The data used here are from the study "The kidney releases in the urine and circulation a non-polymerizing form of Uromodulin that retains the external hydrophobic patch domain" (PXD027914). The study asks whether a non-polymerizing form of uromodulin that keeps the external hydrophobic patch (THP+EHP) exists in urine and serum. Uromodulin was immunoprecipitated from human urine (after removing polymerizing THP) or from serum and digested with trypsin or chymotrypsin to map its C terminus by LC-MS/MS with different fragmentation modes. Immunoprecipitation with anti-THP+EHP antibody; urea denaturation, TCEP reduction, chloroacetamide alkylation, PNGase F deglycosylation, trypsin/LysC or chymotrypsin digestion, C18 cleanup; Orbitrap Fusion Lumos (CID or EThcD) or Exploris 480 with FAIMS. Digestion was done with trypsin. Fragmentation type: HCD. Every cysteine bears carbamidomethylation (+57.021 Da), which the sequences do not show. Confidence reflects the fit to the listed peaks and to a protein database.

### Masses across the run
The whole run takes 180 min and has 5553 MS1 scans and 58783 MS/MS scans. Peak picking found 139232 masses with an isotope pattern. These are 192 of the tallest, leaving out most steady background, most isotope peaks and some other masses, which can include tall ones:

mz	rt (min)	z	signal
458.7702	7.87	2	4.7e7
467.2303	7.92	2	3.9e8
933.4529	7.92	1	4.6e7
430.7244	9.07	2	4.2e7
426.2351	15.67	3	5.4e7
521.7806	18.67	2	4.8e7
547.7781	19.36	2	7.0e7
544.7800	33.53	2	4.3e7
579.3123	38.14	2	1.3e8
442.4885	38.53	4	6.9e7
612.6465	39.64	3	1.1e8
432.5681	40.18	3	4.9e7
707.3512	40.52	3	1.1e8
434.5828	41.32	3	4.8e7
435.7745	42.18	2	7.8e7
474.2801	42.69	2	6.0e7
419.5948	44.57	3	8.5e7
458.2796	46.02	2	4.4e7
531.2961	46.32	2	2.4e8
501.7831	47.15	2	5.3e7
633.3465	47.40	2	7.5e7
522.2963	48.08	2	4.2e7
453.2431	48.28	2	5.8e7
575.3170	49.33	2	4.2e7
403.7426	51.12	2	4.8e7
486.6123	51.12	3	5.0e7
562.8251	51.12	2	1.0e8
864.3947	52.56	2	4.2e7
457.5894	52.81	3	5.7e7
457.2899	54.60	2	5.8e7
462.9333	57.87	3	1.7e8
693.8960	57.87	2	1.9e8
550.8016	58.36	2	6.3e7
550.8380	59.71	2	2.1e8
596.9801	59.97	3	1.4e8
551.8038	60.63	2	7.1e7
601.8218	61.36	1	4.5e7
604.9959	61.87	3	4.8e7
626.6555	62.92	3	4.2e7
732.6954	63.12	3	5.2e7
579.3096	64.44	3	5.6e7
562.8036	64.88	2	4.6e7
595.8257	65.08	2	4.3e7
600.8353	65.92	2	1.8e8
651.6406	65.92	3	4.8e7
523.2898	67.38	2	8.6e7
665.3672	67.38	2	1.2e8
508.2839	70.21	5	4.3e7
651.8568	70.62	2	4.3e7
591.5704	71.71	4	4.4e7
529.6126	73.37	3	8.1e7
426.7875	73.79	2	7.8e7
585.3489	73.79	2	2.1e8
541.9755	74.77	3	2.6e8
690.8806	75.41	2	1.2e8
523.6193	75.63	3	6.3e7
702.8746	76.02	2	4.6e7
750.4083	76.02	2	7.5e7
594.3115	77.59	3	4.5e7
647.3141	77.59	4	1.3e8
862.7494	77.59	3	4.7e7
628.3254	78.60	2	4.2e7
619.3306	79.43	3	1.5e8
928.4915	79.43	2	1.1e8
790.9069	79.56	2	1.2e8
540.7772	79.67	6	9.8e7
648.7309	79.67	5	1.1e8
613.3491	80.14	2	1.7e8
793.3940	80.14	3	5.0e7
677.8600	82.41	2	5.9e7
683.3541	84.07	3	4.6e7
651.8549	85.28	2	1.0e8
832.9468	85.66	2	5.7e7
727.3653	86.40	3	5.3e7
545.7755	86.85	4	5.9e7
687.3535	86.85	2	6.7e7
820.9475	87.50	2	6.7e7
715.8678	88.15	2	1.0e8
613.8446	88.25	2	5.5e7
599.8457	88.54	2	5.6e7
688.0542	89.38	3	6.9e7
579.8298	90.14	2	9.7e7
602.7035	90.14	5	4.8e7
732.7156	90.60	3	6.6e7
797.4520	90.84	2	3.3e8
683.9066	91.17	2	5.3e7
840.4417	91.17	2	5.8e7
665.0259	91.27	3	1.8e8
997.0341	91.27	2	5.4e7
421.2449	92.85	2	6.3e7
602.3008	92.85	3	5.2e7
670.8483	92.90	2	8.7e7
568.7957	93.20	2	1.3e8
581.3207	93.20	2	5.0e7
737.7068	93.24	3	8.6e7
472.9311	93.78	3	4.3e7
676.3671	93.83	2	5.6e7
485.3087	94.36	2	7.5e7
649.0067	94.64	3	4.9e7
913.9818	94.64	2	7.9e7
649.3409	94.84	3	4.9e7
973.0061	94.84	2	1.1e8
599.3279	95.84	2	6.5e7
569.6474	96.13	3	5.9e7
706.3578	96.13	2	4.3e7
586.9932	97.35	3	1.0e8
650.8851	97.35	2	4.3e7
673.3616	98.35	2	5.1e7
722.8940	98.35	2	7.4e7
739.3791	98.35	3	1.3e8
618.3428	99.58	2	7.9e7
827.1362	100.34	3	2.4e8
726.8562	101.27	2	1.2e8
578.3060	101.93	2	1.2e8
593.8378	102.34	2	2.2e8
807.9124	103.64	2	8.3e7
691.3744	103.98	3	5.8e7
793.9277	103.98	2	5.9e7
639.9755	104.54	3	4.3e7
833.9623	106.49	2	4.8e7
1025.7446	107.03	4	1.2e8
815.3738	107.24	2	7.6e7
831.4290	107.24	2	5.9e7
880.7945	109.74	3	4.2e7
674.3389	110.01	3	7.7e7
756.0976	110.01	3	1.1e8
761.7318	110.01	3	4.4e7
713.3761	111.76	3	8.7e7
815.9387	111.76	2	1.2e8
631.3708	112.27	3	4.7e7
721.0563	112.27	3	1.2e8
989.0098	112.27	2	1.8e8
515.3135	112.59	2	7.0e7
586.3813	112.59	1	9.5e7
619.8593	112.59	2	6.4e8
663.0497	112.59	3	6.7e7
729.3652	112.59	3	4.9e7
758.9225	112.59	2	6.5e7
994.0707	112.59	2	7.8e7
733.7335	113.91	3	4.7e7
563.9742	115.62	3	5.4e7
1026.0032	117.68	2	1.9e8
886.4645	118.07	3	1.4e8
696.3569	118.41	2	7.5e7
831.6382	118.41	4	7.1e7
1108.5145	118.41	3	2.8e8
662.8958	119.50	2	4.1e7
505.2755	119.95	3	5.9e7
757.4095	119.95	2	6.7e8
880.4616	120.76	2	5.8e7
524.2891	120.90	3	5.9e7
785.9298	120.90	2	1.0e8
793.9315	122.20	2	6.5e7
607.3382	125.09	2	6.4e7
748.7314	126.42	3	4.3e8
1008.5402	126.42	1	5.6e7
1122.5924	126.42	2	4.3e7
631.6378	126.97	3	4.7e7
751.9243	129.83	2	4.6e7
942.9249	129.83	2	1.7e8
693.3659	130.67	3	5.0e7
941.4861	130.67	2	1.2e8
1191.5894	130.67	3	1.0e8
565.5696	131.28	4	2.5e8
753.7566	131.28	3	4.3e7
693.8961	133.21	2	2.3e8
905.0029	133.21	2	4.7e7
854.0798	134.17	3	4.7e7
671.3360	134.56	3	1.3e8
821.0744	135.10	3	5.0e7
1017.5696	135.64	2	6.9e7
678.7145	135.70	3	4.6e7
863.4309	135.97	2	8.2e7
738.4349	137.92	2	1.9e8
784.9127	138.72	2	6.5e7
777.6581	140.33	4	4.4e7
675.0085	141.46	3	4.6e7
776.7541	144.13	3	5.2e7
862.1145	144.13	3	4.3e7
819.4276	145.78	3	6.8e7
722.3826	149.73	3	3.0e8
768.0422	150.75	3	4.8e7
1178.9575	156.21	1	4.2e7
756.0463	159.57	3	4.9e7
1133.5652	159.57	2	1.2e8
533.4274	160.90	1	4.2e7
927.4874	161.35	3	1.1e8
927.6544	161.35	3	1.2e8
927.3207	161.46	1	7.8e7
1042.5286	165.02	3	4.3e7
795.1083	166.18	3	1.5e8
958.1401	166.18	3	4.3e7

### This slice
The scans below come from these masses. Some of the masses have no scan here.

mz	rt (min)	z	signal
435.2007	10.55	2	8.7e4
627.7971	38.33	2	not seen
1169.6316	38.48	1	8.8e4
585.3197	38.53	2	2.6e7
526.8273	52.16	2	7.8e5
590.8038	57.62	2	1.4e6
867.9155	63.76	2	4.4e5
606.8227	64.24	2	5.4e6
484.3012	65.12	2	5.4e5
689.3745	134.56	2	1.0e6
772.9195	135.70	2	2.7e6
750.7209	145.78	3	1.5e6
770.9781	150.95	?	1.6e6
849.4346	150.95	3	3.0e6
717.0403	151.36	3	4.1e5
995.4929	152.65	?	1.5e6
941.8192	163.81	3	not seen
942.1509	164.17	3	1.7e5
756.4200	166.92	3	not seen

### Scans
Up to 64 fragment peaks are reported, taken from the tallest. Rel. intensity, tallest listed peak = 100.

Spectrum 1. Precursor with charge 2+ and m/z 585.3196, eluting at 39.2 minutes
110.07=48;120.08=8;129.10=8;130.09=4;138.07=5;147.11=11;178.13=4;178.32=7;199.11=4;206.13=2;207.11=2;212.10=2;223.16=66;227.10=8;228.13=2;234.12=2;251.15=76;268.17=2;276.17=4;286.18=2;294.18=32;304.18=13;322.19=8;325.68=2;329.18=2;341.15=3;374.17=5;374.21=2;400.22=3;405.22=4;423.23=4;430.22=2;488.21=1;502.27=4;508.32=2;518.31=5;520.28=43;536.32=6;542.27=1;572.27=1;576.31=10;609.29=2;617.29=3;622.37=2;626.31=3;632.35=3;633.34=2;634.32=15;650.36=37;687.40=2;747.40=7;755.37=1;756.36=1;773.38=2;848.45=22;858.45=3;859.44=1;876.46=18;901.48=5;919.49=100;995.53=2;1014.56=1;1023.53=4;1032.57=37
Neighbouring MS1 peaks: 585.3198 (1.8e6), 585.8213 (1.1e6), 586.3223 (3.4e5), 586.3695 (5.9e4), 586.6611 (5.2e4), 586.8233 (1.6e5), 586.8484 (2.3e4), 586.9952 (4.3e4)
Proposed peptide: HLATINPEFK
How sure: near certain, 99%
Competing matches: -
Peak labels: Imm-H (110.07); Imm-F (120.08); y1-18 (129.10); y1-17 (130.09); y1 (147.11); int(PE-28) (199.11); int(NP) (212.10); a2 (223.16); int(PE) (227.10); int(IN) (228.13); b2 (251.15); int(LAT-18) (268.17); y2-18 (276.17); int(LAT) (286.18); y2 (294.18); b3-18 (304.18); b3 (322.19); b6^2 (325.68); int(TIN) (329.18); int(NPE) (341.15); int(PEF) (374.17); b7^2 (374.21); int(ATIN) (400.22); b4-18 (405.22); b4 (423.23); b8-17^2 (430.22); int(NPEF) (488.21); y4-18 (502.27); a5 (508.32); b5-18 (518.31); y4 (520.28); b5 (536.32); precursor-18^2 (576.31); y5-17 (617.29); a6 (622.37); b6-18 (632.35); b6-17 (633.34); y5 (634.32); b6 (650.36); y7 (848.45); b8-18 (858.45); b8-17 (859.44); b8 (876.46); y8-18 (901.48); y8 (919.49); a9 (995.53); y9-18 (1014.56); b9 (1023.53); y9 (1032.57)

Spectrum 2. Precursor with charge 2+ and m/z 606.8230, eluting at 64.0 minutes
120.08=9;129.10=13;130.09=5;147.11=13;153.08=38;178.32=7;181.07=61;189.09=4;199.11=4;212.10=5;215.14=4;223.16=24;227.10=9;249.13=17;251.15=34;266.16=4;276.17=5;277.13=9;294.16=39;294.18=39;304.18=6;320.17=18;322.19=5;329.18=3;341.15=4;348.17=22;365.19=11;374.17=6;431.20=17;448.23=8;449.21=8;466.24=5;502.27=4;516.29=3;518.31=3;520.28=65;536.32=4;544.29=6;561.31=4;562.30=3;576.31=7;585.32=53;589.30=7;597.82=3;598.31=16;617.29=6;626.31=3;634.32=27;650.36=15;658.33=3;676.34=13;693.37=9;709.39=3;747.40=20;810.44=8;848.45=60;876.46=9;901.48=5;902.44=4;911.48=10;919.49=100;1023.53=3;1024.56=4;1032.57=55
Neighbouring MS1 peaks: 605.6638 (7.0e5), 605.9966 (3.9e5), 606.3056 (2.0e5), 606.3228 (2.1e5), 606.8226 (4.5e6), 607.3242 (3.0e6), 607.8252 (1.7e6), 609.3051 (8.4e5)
Compared with scan 1, the neutral mass is about 43.01 Da heavier. Recurring here: that scan's y1, y2, y4, y5, y7, y8 and y9. Moved by the same mass: scan 1's b2 to 294.16, b3 to 365.19, b4 to 466.24, b6 to 693.37.
Proposed peptide: [+43.0058]-HLATINPEFK
How sure: very likely, 90%
Competing matches: -
Peak labels: Imm-F (120.08); y1-18 (129.10); y1-17 (130.09); y1 (147.11); a1 (153.08); b1 (181.07); int(PE-28) (199.11); int(NP) (212.10); int(TI) (215.14); int(PE) (227.10); a2 (266.16); y2-18 (276.17); b2 (294.16); y2 (294.18); int(TIN) (329.18); int(NPE) (341.15); b3 (365.19); int(PEF) (374.17); b4-18 (448.23); b4 (466.24); y4-18 (502.27); y4 (520.28); b5-18 (561.31); precursor-18^2 (597.82); precursor-17^2 (598.31); y5-17 (617.29); y5 (634.32); b6-17 (676.34); b6 (693.37); y6 (747.40); y7 (848.45); y8-18 (901.48); b8-17 (902.44); y8 (919.49); y9 (1032.57)

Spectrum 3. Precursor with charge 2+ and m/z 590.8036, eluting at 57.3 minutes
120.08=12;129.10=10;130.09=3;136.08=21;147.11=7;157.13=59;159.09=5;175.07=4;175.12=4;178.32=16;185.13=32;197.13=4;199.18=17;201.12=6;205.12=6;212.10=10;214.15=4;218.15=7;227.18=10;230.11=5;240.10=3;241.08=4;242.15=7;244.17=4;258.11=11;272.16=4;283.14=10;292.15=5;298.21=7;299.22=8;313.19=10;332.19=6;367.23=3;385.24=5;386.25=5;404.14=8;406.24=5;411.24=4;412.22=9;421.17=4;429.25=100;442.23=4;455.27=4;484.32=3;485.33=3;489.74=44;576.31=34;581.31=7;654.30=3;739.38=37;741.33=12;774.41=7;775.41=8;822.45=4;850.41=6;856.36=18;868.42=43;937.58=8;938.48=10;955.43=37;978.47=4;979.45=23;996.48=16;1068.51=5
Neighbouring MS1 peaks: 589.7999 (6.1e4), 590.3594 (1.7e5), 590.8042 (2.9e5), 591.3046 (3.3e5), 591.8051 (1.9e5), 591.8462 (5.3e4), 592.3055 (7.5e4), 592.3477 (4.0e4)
Proposed peptide: ALQEYFPNAK
How sure: near certain, 99%
Competing matches: -
Peak labels: Imm-F (120.08); y1-18 (129.10); y1-17 (130.09); Imm-Y (136.08); y1 (147.11); a2 (157.13); b2 (185.13); y2-17 (201.12); int(PN) (212.10); int(LQ-28) (214.15); y2 (218.15); int(QE-28) (230.11); int(QE-18) (240.10); int(LQ) (242.15); int(QE) (258.11); int(PNA) (283.14); b3 (313.19); y3 (332.19); y4-18 (411.24); y4-17 (412.22); int(QEY) (421.17); y4 (429.25); b4 (442.23); y8-18^2 (489.74); y5 (576.31); y6 (739.38); y7-18 (850.41); y7 (868.42); y8-18 (978.47); y8-17 (979.45); y8 (996.48)

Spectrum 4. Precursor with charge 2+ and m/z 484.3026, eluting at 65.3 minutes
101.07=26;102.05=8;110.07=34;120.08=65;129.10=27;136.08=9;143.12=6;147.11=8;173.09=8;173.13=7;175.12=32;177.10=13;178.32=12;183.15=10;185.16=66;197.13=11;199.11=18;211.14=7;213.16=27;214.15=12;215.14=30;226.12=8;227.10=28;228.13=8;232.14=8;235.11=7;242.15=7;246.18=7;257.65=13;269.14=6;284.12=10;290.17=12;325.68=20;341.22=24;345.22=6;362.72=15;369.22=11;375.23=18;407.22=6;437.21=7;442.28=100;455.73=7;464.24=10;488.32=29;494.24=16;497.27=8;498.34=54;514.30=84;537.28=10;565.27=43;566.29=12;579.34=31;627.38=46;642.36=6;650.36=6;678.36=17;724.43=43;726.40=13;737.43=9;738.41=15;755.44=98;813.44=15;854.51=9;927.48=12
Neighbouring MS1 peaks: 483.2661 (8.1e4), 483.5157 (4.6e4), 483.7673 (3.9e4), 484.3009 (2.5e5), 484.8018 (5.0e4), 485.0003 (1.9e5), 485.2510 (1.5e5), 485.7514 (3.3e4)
Proposed peptide: LVQLPLER
How sure: toss-up, 50%
Competing matches: LVQIPLER, toss-up, 50%
Leucine and isoleucine cannot be told apart here.
Peak labels, assuming the first: Imm-Q (101.07); Imm-E (102.05); y1 (175.12); a2 (185.16); b2 (213.16); y4^2 (257.65); b3 (341.22); y6-18^2 (369.22); y4-17 (497.27); y4 (514.30); y5 (627.38); y6-18 (737.43); y6-17 (738.41); y6 (755.44); y7 (854.51)

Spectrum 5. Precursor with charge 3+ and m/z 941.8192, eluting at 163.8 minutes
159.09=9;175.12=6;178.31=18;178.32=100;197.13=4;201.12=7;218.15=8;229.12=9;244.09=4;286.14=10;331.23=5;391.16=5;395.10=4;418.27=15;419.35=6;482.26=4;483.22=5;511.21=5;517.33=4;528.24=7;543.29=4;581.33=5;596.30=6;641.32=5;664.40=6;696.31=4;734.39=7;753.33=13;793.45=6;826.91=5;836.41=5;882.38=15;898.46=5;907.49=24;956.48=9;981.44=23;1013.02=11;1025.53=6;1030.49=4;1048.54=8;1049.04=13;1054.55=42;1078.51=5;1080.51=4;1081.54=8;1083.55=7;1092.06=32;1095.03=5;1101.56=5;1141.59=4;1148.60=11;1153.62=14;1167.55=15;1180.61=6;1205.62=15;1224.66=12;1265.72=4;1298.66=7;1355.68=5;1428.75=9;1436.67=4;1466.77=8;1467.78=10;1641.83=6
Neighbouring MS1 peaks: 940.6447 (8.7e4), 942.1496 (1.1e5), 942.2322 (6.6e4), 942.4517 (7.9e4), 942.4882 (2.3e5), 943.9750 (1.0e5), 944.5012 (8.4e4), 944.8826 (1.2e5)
Proposed peptide: LDGQNLSAIRDPDGFAVFNEFVSLAK
How sure: near certain, 99%
Competing matches: -
Peak labels: a2 (201.12); y2 (218.15); b2 (229.12); int(NE) (244.09); b3 (286.14); y3 (331.23); int(FNE) (391.16); y4 (418.27); b5-17 (511.21); y5 (517.33); b5 (528.24); b6 (641.32); y6 (664.40); y7 (793.45); b16-18^2 (826.91); y8 (907.49); y17^2 (956.48); y18^2 (1013.02); y19^2 (1048.54); y19^2 iso1 (1049.04); y9 (1054.55); b20^2 (1080.51); y20-17^2 (1083.55); y20^2 (1092.06); y21^2 (1148.60); y10 (1153.62); y22^2 (1205.62); y11 (1224.66); y25^2 (1355.68); y13 (1428.75)

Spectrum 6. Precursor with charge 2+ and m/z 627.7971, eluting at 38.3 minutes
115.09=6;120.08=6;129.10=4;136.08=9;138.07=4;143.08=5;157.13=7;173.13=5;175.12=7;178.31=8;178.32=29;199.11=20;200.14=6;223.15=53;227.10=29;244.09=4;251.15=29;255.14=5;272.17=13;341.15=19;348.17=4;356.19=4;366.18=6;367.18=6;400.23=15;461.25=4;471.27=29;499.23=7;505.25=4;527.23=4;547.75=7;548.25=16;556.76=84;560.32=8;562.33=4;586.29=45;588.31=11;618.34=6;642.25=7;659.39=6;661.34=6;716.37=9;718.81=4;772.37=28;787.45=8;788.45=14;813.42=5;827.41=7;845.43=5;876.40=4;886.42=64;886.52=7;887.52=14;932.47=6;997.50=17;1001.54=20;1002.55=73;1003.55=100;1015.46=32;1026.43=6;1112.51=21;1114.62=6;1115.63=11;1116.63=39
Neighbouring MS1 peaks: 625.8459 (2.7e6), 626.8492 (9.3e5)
Proposed peptide: AAPENWDAGAPR
How sure: near certain, 99%
Competing matches: -
Peak labels: a2 (115.09); b2 (143.08); y1 (175.12); int(DAG) (244.09); y2-17 (255.14); y2 (272.17); int(PEN) (341.15); y4 (400.23); y5 (471.27); y9-18^2 (499.23); int(PENW) (527.23); y10-18^2 (547.75); y10-17^2 (548.25); y10^2 (556.76); y6 (586.29); int(PENWD) (642.25); y7 (772.37); y8 (886.42); y9 (1015.46); y10 (1112.51)

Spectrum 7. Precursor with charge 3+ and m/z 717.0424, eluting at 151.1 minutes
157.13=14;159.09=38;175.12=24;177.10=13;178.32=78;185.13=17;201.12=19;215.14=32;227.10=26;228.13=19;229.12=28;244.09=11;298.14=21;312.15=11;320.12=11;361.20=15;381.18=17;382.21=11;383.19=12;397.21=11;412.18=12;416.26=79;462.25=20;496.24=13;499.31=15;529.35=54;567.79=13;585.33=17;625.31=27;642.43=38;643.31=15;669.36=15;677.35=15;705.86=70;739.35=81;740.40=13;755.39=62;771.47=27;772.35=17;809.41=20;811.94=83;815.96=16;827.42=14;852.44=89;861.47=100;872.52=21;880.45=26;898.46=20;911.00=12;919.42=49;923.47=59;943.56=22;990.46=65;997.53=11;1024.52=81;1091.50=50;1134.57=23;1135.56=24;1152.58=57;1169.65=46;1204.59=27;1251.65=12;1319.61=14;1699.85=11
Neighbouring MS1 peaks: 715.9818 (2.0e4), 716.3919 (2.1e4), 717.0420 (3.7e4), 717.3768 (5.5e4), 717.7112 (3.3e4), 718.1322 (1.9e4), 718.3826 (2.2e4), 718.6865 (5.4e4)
Proposed peptide: IAQGEGLASAVQTALNYTWR
How sure: near certain, 99%
Competing matches: -
Peak labels: a2 (157.13); Imm-W (159.09); y1 (175.12); b2 (185.13); int(GEG) (244.09); y2 (361.20); y3 (462.25); y9-18^2 (567.79); y4 (625.31); b7 (669.36); y5 (739.35); b8 (740.40); b9-18 (809.41); b9 (827.42); y6 (852.44); b10-18 (880.45); b10 (898.46); y7 (923.47); b11 (997.53); y8 (1024.52); y9-18 (1134.57); y9-17 (1135.56); y9 (1152.58); y10 (1251.65)
Probably co-isolated: LDLTAFEFFSDK [z=2] - b2 (229.12); y4 (496.24); y5 (643.31); y6 (772.35); y7 (919.42); y8 (990.46); y9 (1091.50); y10 (1204.59); y11 (1319.61)

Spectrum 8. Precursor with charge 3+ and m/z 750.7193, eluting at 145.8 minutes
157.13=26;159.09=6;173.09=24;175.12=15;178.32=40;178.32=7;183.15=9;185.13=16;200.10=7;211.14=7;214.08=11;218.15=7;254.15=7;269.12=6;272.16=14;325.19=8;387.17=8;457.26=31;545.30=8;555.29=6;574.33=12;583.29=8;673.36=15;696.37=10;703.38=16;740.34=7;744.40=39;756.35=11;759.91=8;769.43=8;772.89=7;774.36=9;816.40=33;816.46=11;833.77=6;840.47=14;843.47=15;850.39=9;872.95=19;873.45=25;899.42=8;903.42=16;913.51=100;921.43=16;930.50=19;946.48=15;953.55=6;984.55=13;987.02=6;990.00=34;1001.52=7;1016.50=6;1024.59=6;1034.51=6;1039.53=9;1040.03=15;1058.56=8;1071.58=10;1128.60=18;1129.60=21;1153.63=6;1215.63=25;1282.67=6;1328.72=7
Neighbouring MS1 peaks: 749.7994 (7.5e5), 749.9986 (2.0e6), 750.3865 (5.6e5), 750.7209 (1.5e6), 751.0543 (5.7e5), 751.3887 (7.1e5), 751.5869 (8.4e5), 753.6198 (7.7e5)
Proposed peptide: TAVSFISDFEEAIAHEVTKR
How sure: near certain, 99%
Competing matches: -
Peak labels: b2 (173.09); y1 (175.12); b3-18 (254.15); b3 (272.16); y6 (769.43); y13^2 (772.89); y14^2 (816.40); y7 (840.47); y15^2 (872.95); y15^2 iso1 (873.45); y16^2 (946.48); y8 (953.55); y17^2 (990.00); y9 (1024.59); y18^2 (1039.53); y18^2 iso1 (1040.03); y10 (1153.63); y11 (1282.67)
Probably co-isolated: ALSATDGSAFLSGSAPLEGWIAK [z=3] - b2 (185.13); y2 (218.15); y5 (574.33); y6 (703.38); b9 (774.36); y7 (816.46); y8 (913.51); b10 (921.43); y9 (984.55); b11 (1034.51); y10 (1071.58); y11 (1128.60); y12 (1215.63); y13 (1328.72)

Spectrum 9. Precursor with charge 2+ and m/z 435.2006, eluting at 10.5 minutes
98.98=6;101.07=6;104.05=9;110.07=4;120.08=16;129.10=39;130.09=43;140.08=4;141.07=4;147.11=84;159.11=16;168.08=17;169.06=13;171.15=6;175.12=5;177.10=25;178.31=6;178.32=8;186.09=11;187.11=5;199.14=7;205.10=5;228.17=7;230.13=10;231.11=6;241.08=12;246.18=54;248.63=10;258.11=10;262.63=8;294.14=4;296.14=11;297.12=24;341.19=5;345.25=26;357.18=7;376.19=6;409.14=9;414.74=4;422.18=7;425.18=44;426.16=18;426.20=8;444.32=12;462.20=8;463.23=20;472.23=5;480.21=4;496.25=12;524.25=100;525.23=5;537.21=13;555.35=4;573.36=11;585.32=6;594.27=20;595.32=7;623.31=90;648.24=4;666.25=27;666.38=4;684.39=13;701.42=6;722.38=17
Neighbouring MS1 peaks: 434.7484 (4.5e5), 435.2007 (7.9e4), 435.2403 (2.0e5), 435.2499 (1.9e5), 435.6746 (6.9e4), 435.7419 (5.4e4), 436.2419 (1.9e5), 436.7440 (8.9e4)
Proposed peptide: QFMSSNR
How sure: very likely, 90%
Competing matches: -
Peak labels: a1 (101.07); Imm-M (104.05); Imm-F (120.08); y1 (175.12); y3 (376.19); precursor-18^2 (426.20); y4 (463.23); y5 (594.27)

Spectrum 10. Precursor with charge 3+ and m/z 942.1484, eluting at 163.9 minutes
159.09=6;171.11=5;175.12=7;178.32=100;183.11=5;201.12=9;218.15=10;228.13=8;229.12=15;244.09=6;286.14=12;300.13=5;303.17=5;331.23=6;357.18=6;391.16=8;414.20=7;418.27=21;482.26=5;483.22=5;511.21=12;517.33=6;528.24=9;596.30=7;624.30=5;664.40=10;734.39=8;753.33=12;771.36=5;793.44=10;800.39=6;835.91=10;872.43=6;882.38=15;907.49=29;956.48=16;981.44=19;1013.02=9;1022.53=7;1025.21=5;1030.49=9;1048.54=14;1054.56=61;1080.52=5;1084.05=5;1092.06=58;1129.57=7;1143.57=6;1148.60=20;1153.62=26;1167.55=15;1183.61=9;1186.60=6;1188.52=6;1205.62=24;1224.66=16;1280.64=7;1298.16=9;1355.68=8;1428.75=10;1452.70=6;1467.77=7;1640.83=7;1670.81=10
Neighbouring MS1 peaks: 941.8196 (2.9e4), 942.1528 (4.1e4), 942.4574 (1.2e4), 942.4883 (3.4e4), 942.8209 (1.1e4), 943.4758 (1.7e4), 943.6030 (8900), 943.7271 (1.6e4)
Proposed peptide: LDGQNLSAIRDPDGFAVFNEFVSLAK isolated at M+1
How sure: near certain, 99%
Competing matches: -
Peak labels: int(AV) (171.11); a2 (201.12); y2 (218.15); int(NL) (228.13); b2 (229.12); int(NE) (244.09); b3 (286.14); int(GQN) (300.13); y3 (331.23); int(FNE) (391.16); b4 (414.20); y4 (418.27); b5-17 (511.21); y5 (517.33); b5 (528.24); b6-17 (624.30); y6 (664.40); y7 (793.44); b15^2 (800.39); b16^2 (835.91); y8 (907.49); y17^2 (956.48); y18^2 (1013.02); y19^2 (1048.54); y9 (1054.56); b20^2 (1080.52); y20^2 (1092.06); y21^2 (1148.60); y10 (1153.62); b11 (1183.61); y22^2 (1205.62); y11 (1224.66); y24^2 (1298.16); y25^2 (1355.68); y13 (1428.75); b14 (1452.70); y15 (1640.83); b16 (1670.81)

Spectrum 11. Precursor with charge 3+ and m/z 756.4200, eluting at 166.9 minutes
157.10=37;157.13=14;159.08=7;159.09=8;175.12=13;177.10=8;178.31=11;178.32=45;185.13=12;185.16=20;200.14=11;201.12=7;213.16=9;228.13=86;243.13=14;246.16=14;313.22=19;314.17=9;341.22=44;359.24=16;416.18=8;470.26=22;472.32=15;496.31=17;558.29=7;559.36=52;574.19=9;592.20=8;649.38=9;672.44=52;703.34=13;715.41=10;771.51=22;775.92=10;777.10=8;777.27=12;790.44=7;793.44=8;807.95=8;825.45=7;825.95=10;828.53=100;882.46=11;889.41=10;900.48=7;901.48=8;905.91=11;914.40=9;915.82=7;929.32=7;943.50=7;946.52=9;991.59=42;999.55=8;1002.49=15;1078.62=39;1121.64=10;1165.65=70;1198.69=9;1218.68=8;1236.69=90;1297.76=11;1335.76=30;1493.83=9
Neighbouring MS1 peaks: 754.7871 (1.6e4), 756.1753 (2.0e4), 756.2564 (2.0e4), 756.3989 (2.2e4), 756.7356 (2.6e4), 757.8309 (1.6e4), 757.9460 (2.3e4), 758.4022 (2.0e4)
Proposed peptide: none found

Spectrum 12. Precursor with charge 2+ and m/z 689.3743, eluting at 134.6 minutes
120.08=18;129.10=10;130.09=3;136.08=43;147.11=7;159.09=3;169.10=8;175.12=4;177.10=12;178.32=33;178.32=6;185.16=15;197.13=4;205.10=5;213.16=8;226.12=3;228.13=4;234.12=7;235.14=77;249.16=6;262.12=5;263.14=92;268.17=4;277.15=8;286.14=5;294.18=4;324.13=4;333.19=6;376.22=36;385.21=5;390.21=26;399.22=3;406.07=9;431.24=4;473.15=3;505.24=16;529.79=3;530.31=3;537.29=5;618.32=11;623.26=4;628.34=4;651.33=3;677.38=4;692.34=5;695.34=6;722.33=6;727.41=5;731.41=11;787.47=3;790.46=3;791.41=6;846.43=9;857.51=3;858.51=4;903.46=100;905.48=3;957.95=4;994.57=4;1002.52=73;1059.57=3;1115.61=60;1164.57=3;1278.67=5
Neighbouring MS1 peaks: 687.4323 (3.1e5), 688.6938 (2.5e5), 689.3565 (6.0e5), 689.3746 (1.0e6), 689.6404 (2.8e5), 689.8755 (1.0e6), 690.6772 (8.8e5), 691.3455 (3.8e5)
Proposed peptide: VYLVGDIIDGWK
How sure: near certain, 99%
Competing matches: -
Peak labels: y1-18 (129.10); y1-17 (130.09); Imm-Y (136.08); y1 (147.11); Imm-W (159.09); int(LV-28) (185.16); int(LV) (213.16); a2 (235.14); int(YL-28) (249.16); b2 (263.14); int(YL) (277.15); int(GDI) (286.14); y2 (333.19); b3 (376.22); int(LVGD) (385.21); y3 (390.21); int(GDII) (399.22); y4 (505.24); y5 (618.32); y6 (731.41); y7 (846.43); y8 (903.46); y9 (1002.52); y10 (1115.61); y11 (1278.67)

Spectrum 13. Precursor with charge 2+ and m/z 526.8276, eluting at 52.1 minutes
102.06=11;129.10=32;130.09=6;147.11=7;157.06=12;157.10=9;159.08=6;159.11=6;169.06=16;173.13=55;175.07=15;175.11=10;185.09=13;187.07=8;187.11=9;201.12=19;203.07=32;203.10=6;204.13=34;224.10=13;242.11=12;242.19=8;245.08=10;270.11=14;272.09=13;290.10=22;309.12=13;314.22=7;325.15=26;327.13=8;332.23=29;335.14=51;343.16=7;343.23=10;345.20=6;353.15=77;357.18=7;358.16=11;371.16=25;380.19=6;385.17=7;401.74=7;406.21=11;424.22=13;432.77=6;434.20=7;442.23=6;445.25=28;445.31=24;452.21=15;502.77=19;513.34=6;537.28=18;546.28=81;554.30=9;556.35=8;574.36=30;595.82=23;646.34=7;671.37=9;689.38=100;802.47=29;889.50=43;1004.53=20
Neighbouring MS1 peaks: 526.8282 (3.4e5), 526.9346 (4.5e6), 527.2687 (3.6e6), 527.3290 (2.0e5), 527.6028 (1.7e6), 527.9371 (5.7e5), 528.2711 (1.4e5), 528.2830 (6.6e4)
Proposed peptide: VAQQLGLPVK
How sure: very likely, 90%
Competing matches: -
Peak labels: y1-18 (129.10); y1-17 (130.09); y1 (147.11); y3 (343.23); y5 (513.34); b9-17 (889.50)
Probably co-isolated: EGTTVSDSLDELKGK [z=3] - b2 (187.07); y2 (204.13); y3 (332.23); y4 (445.31); y5 (574.36); y6 (689.38); y7 (802.47); y9 (1004.53)

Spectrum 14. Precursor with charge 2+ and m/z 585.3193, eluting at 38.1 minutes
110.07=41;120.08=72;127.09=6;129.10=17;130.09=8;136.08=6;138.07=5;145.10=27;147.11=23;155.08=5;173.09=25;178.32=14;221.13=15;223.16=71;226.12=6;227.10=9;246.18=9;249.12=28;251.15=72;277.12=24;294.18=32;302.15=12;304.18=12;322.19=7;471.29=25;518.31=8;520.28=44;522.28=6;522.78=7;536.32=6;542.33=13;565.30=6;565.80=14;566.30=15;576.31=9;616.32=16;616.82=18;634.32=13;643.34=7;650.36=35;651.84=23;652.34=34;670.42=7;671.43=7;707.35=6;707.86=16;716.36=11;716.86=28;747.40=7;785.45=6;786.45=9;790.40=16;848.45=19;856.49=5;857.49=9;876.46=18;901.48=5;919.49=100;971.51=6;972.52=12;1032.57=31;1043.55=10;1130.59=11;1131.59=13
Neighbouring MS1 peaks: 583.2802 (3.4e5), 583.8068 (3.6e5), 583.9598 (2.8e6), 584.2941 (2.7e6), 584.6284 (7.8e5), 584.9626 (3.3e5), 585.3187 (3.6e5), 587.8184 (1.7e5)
Same precursor as scan 1. Shared peaks include that scan's b8, y1, y2, y4, y5, y7, y8 and y9.
Proposed peptide: HLATINPEFK
How sure: near certain, 99%
Competing matches: -
Peak labels: Imm-H (110.07); Imm-F (120.08); y1-18 (129.10); y1-17 (130.09); y1 (147.11); a2 (223.16); int(PE) (227.10); int(EF-28) (249.12); b2 (251.15); int(EF) (277.12); y2 (294.18); b3-18 (304.18); b3 (322.19); b5-18 (518.31); y4 (520.28); b5 (536.32); precursor-18^2 (576.31); y5 (634.32); b6 (650.36); y7 (848.45); b8 (876.46); y8-18 (901.48); y8 (919.49); y9 (1032.57)
Probably co-isolated: ATFEATSADADKAPQVK [z=3] - b2 (173.09); y2 (246.18); y4 (471.29); y5 (542.33); y6 (670.42); y7 (785.45); y8 (856.49); y9 (971.51)

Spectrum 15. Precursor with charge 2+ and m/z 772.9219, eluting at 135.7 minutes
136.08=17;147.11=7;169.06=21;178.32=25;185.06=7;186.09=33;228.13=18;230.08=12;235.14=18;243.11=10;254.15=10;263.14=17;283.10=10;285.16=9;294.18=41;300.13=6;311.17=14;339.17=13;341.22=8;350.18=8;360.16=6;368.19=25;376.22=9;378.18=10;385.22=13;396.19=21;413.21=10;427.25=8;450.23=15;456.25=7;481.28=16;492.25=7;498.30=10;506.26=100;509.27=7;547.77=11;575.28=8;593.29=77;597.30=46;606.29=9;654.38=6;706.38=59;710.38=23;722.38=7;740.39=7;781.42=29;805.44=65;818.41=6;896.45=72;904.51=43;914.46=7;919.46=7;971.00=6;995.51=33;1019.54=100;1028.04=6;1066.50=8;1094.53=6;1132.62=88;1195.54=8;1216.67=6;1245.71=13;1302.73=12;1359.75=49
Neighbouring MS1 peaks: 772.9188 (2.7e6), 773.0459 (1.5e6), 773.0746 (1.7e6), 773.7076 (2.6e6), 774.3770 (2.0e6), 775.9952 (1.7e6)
Proposed peptide: GQGGLLDVVLSPDFK
How sure: near certain, 99%
Competing matches: -
Peak labels: y1 (147.11); b2-17 (169.06); b2 (186.09); int(GGL) (228.13); b3 (243.11); b4-17 (283.10); y2 (294.18); b4 (300.13); int(GGLL) (341.22); int(PDF) (360.16); a5 (385.22); b5-17 (396.19); b5 (413.21); int(LDVV) (427.25); y4 (506.26); b6-17 (509.27); y5-18 (575.28); y5 (593.29); y6 (706.38); b8-18 (722.38); b8 (740.39); y7 (805.44); y8 (904.51); y9 (1019.54); y10 (1132.62); y11 (1245.71); y12 (1302.73); y13 (1359.75)
Probably co-isolated: DNPIQHLTM[+15.9949]EQVDAIFSSTR [z=3] - b2 (230.08); y4 (450.23); y5 (597.30); y6 (710.38); y7 (781.42); b7 (818.41); y8 (896.45); b8 (919.46); y9 (995.51); b9 (1066.50); b10 (1195.54)

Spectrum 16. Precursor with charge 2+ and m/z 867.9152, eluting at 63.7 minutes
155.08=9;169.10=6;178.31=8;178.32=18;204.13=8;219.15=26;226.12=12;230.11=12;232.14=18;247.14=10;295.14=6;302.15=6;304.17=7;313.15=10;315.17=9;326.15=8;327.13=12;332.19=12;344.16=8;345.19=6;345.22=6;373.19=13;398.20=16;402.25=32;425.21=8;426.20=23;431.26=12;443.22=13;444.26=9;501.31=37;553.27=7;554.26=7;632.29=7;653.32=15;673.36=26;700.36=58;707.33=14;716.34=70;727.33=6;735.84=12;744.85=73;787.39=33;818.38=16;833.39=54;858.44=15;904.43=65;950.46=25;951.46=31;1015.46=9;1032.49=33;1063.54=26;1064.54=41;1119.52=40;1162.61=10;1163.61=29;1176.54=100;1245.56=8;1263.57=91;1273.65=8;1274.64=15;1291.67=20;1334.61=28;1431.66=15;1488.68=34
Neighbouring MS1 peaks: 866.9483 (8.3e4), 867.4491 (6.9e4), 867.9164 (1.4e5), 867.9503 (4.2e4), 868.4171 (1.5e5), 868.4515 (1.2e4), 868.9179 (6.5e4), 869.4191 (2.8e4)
Proposed peptide: VFGPASGSQACGDVGLGR
How sure: near certain, 99%
Competing matches: -
Peak labels: int(GP) (155.08); int(PA) (169.10); a2 (219.15); int(GPA) (226.12); y2 (232.14); b2 (247.14); int(FGP) (302.15); b3 (304.17); int(GPAS) (313.15); y3 (345.22); int(FGPA) (373.19); y4 (402.25); y5 (501.31); y13^2 (632.29); y7 (673.36); y15-18^2 (707.33); y15^2 (716.34); y16-18^2 (735.84); y16^2 (744.85); y17^2 (818.38); y8 (833.39); y9 (904.43); y10-17 (1015.46); y10 (1032.49); y11 (1119.52); y12 (1176.54); y13-18 (1245.56); y13 (1263.57); y14 (1334.61); y15 (1431.66); y16 (1488.68)
Probably co-isolated: QTNVQVLYSPGDVQGK [z=2] - y2 (204.13); b2 (230.11); y3 (332.19); b3 (344.16); y4 (431.26); b4 (443.22); y7 (700.36); y8 (787.39); y9 (950.46); y10 (1063.54); y11 (1162.61)

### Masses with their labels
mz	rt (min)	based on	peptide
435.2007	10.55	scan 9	QFMSSNR
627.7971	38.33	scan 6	AAPENWDAGAPR
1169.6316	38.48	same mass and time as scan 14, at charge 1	HLATINPEFK
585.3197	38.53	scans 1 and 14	HLATINPEFK
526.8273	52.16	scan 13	VAQQLGLPVK
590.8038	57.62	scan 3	ALQEYFPNAK
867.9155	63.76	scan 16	VFGPASGSQACGDVGLGR
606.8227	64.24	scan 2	[+43.0058]-HLATINPEFK
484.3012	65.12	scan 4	LVQLPLER (I or L uncertain)
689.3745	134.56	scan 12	VYLVGDIIDGWK
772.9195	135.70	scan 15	GQGGLLDVVLSPDFK
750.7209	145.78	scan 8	TAVSFISDFEEAIAHEVTKR
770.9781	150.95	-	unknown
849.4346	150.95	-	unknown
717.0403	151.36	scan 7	IAQGEGLASAVQTALNYTWR
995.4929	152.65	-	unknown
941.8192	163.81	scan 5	LDGQNLSAIRDPDGFAVFNEFVSLAK
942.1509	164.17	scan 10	LDGQNLSAIRDPDGFAVFNEFVSLAK isolated at M+1
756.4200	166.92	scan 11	unknown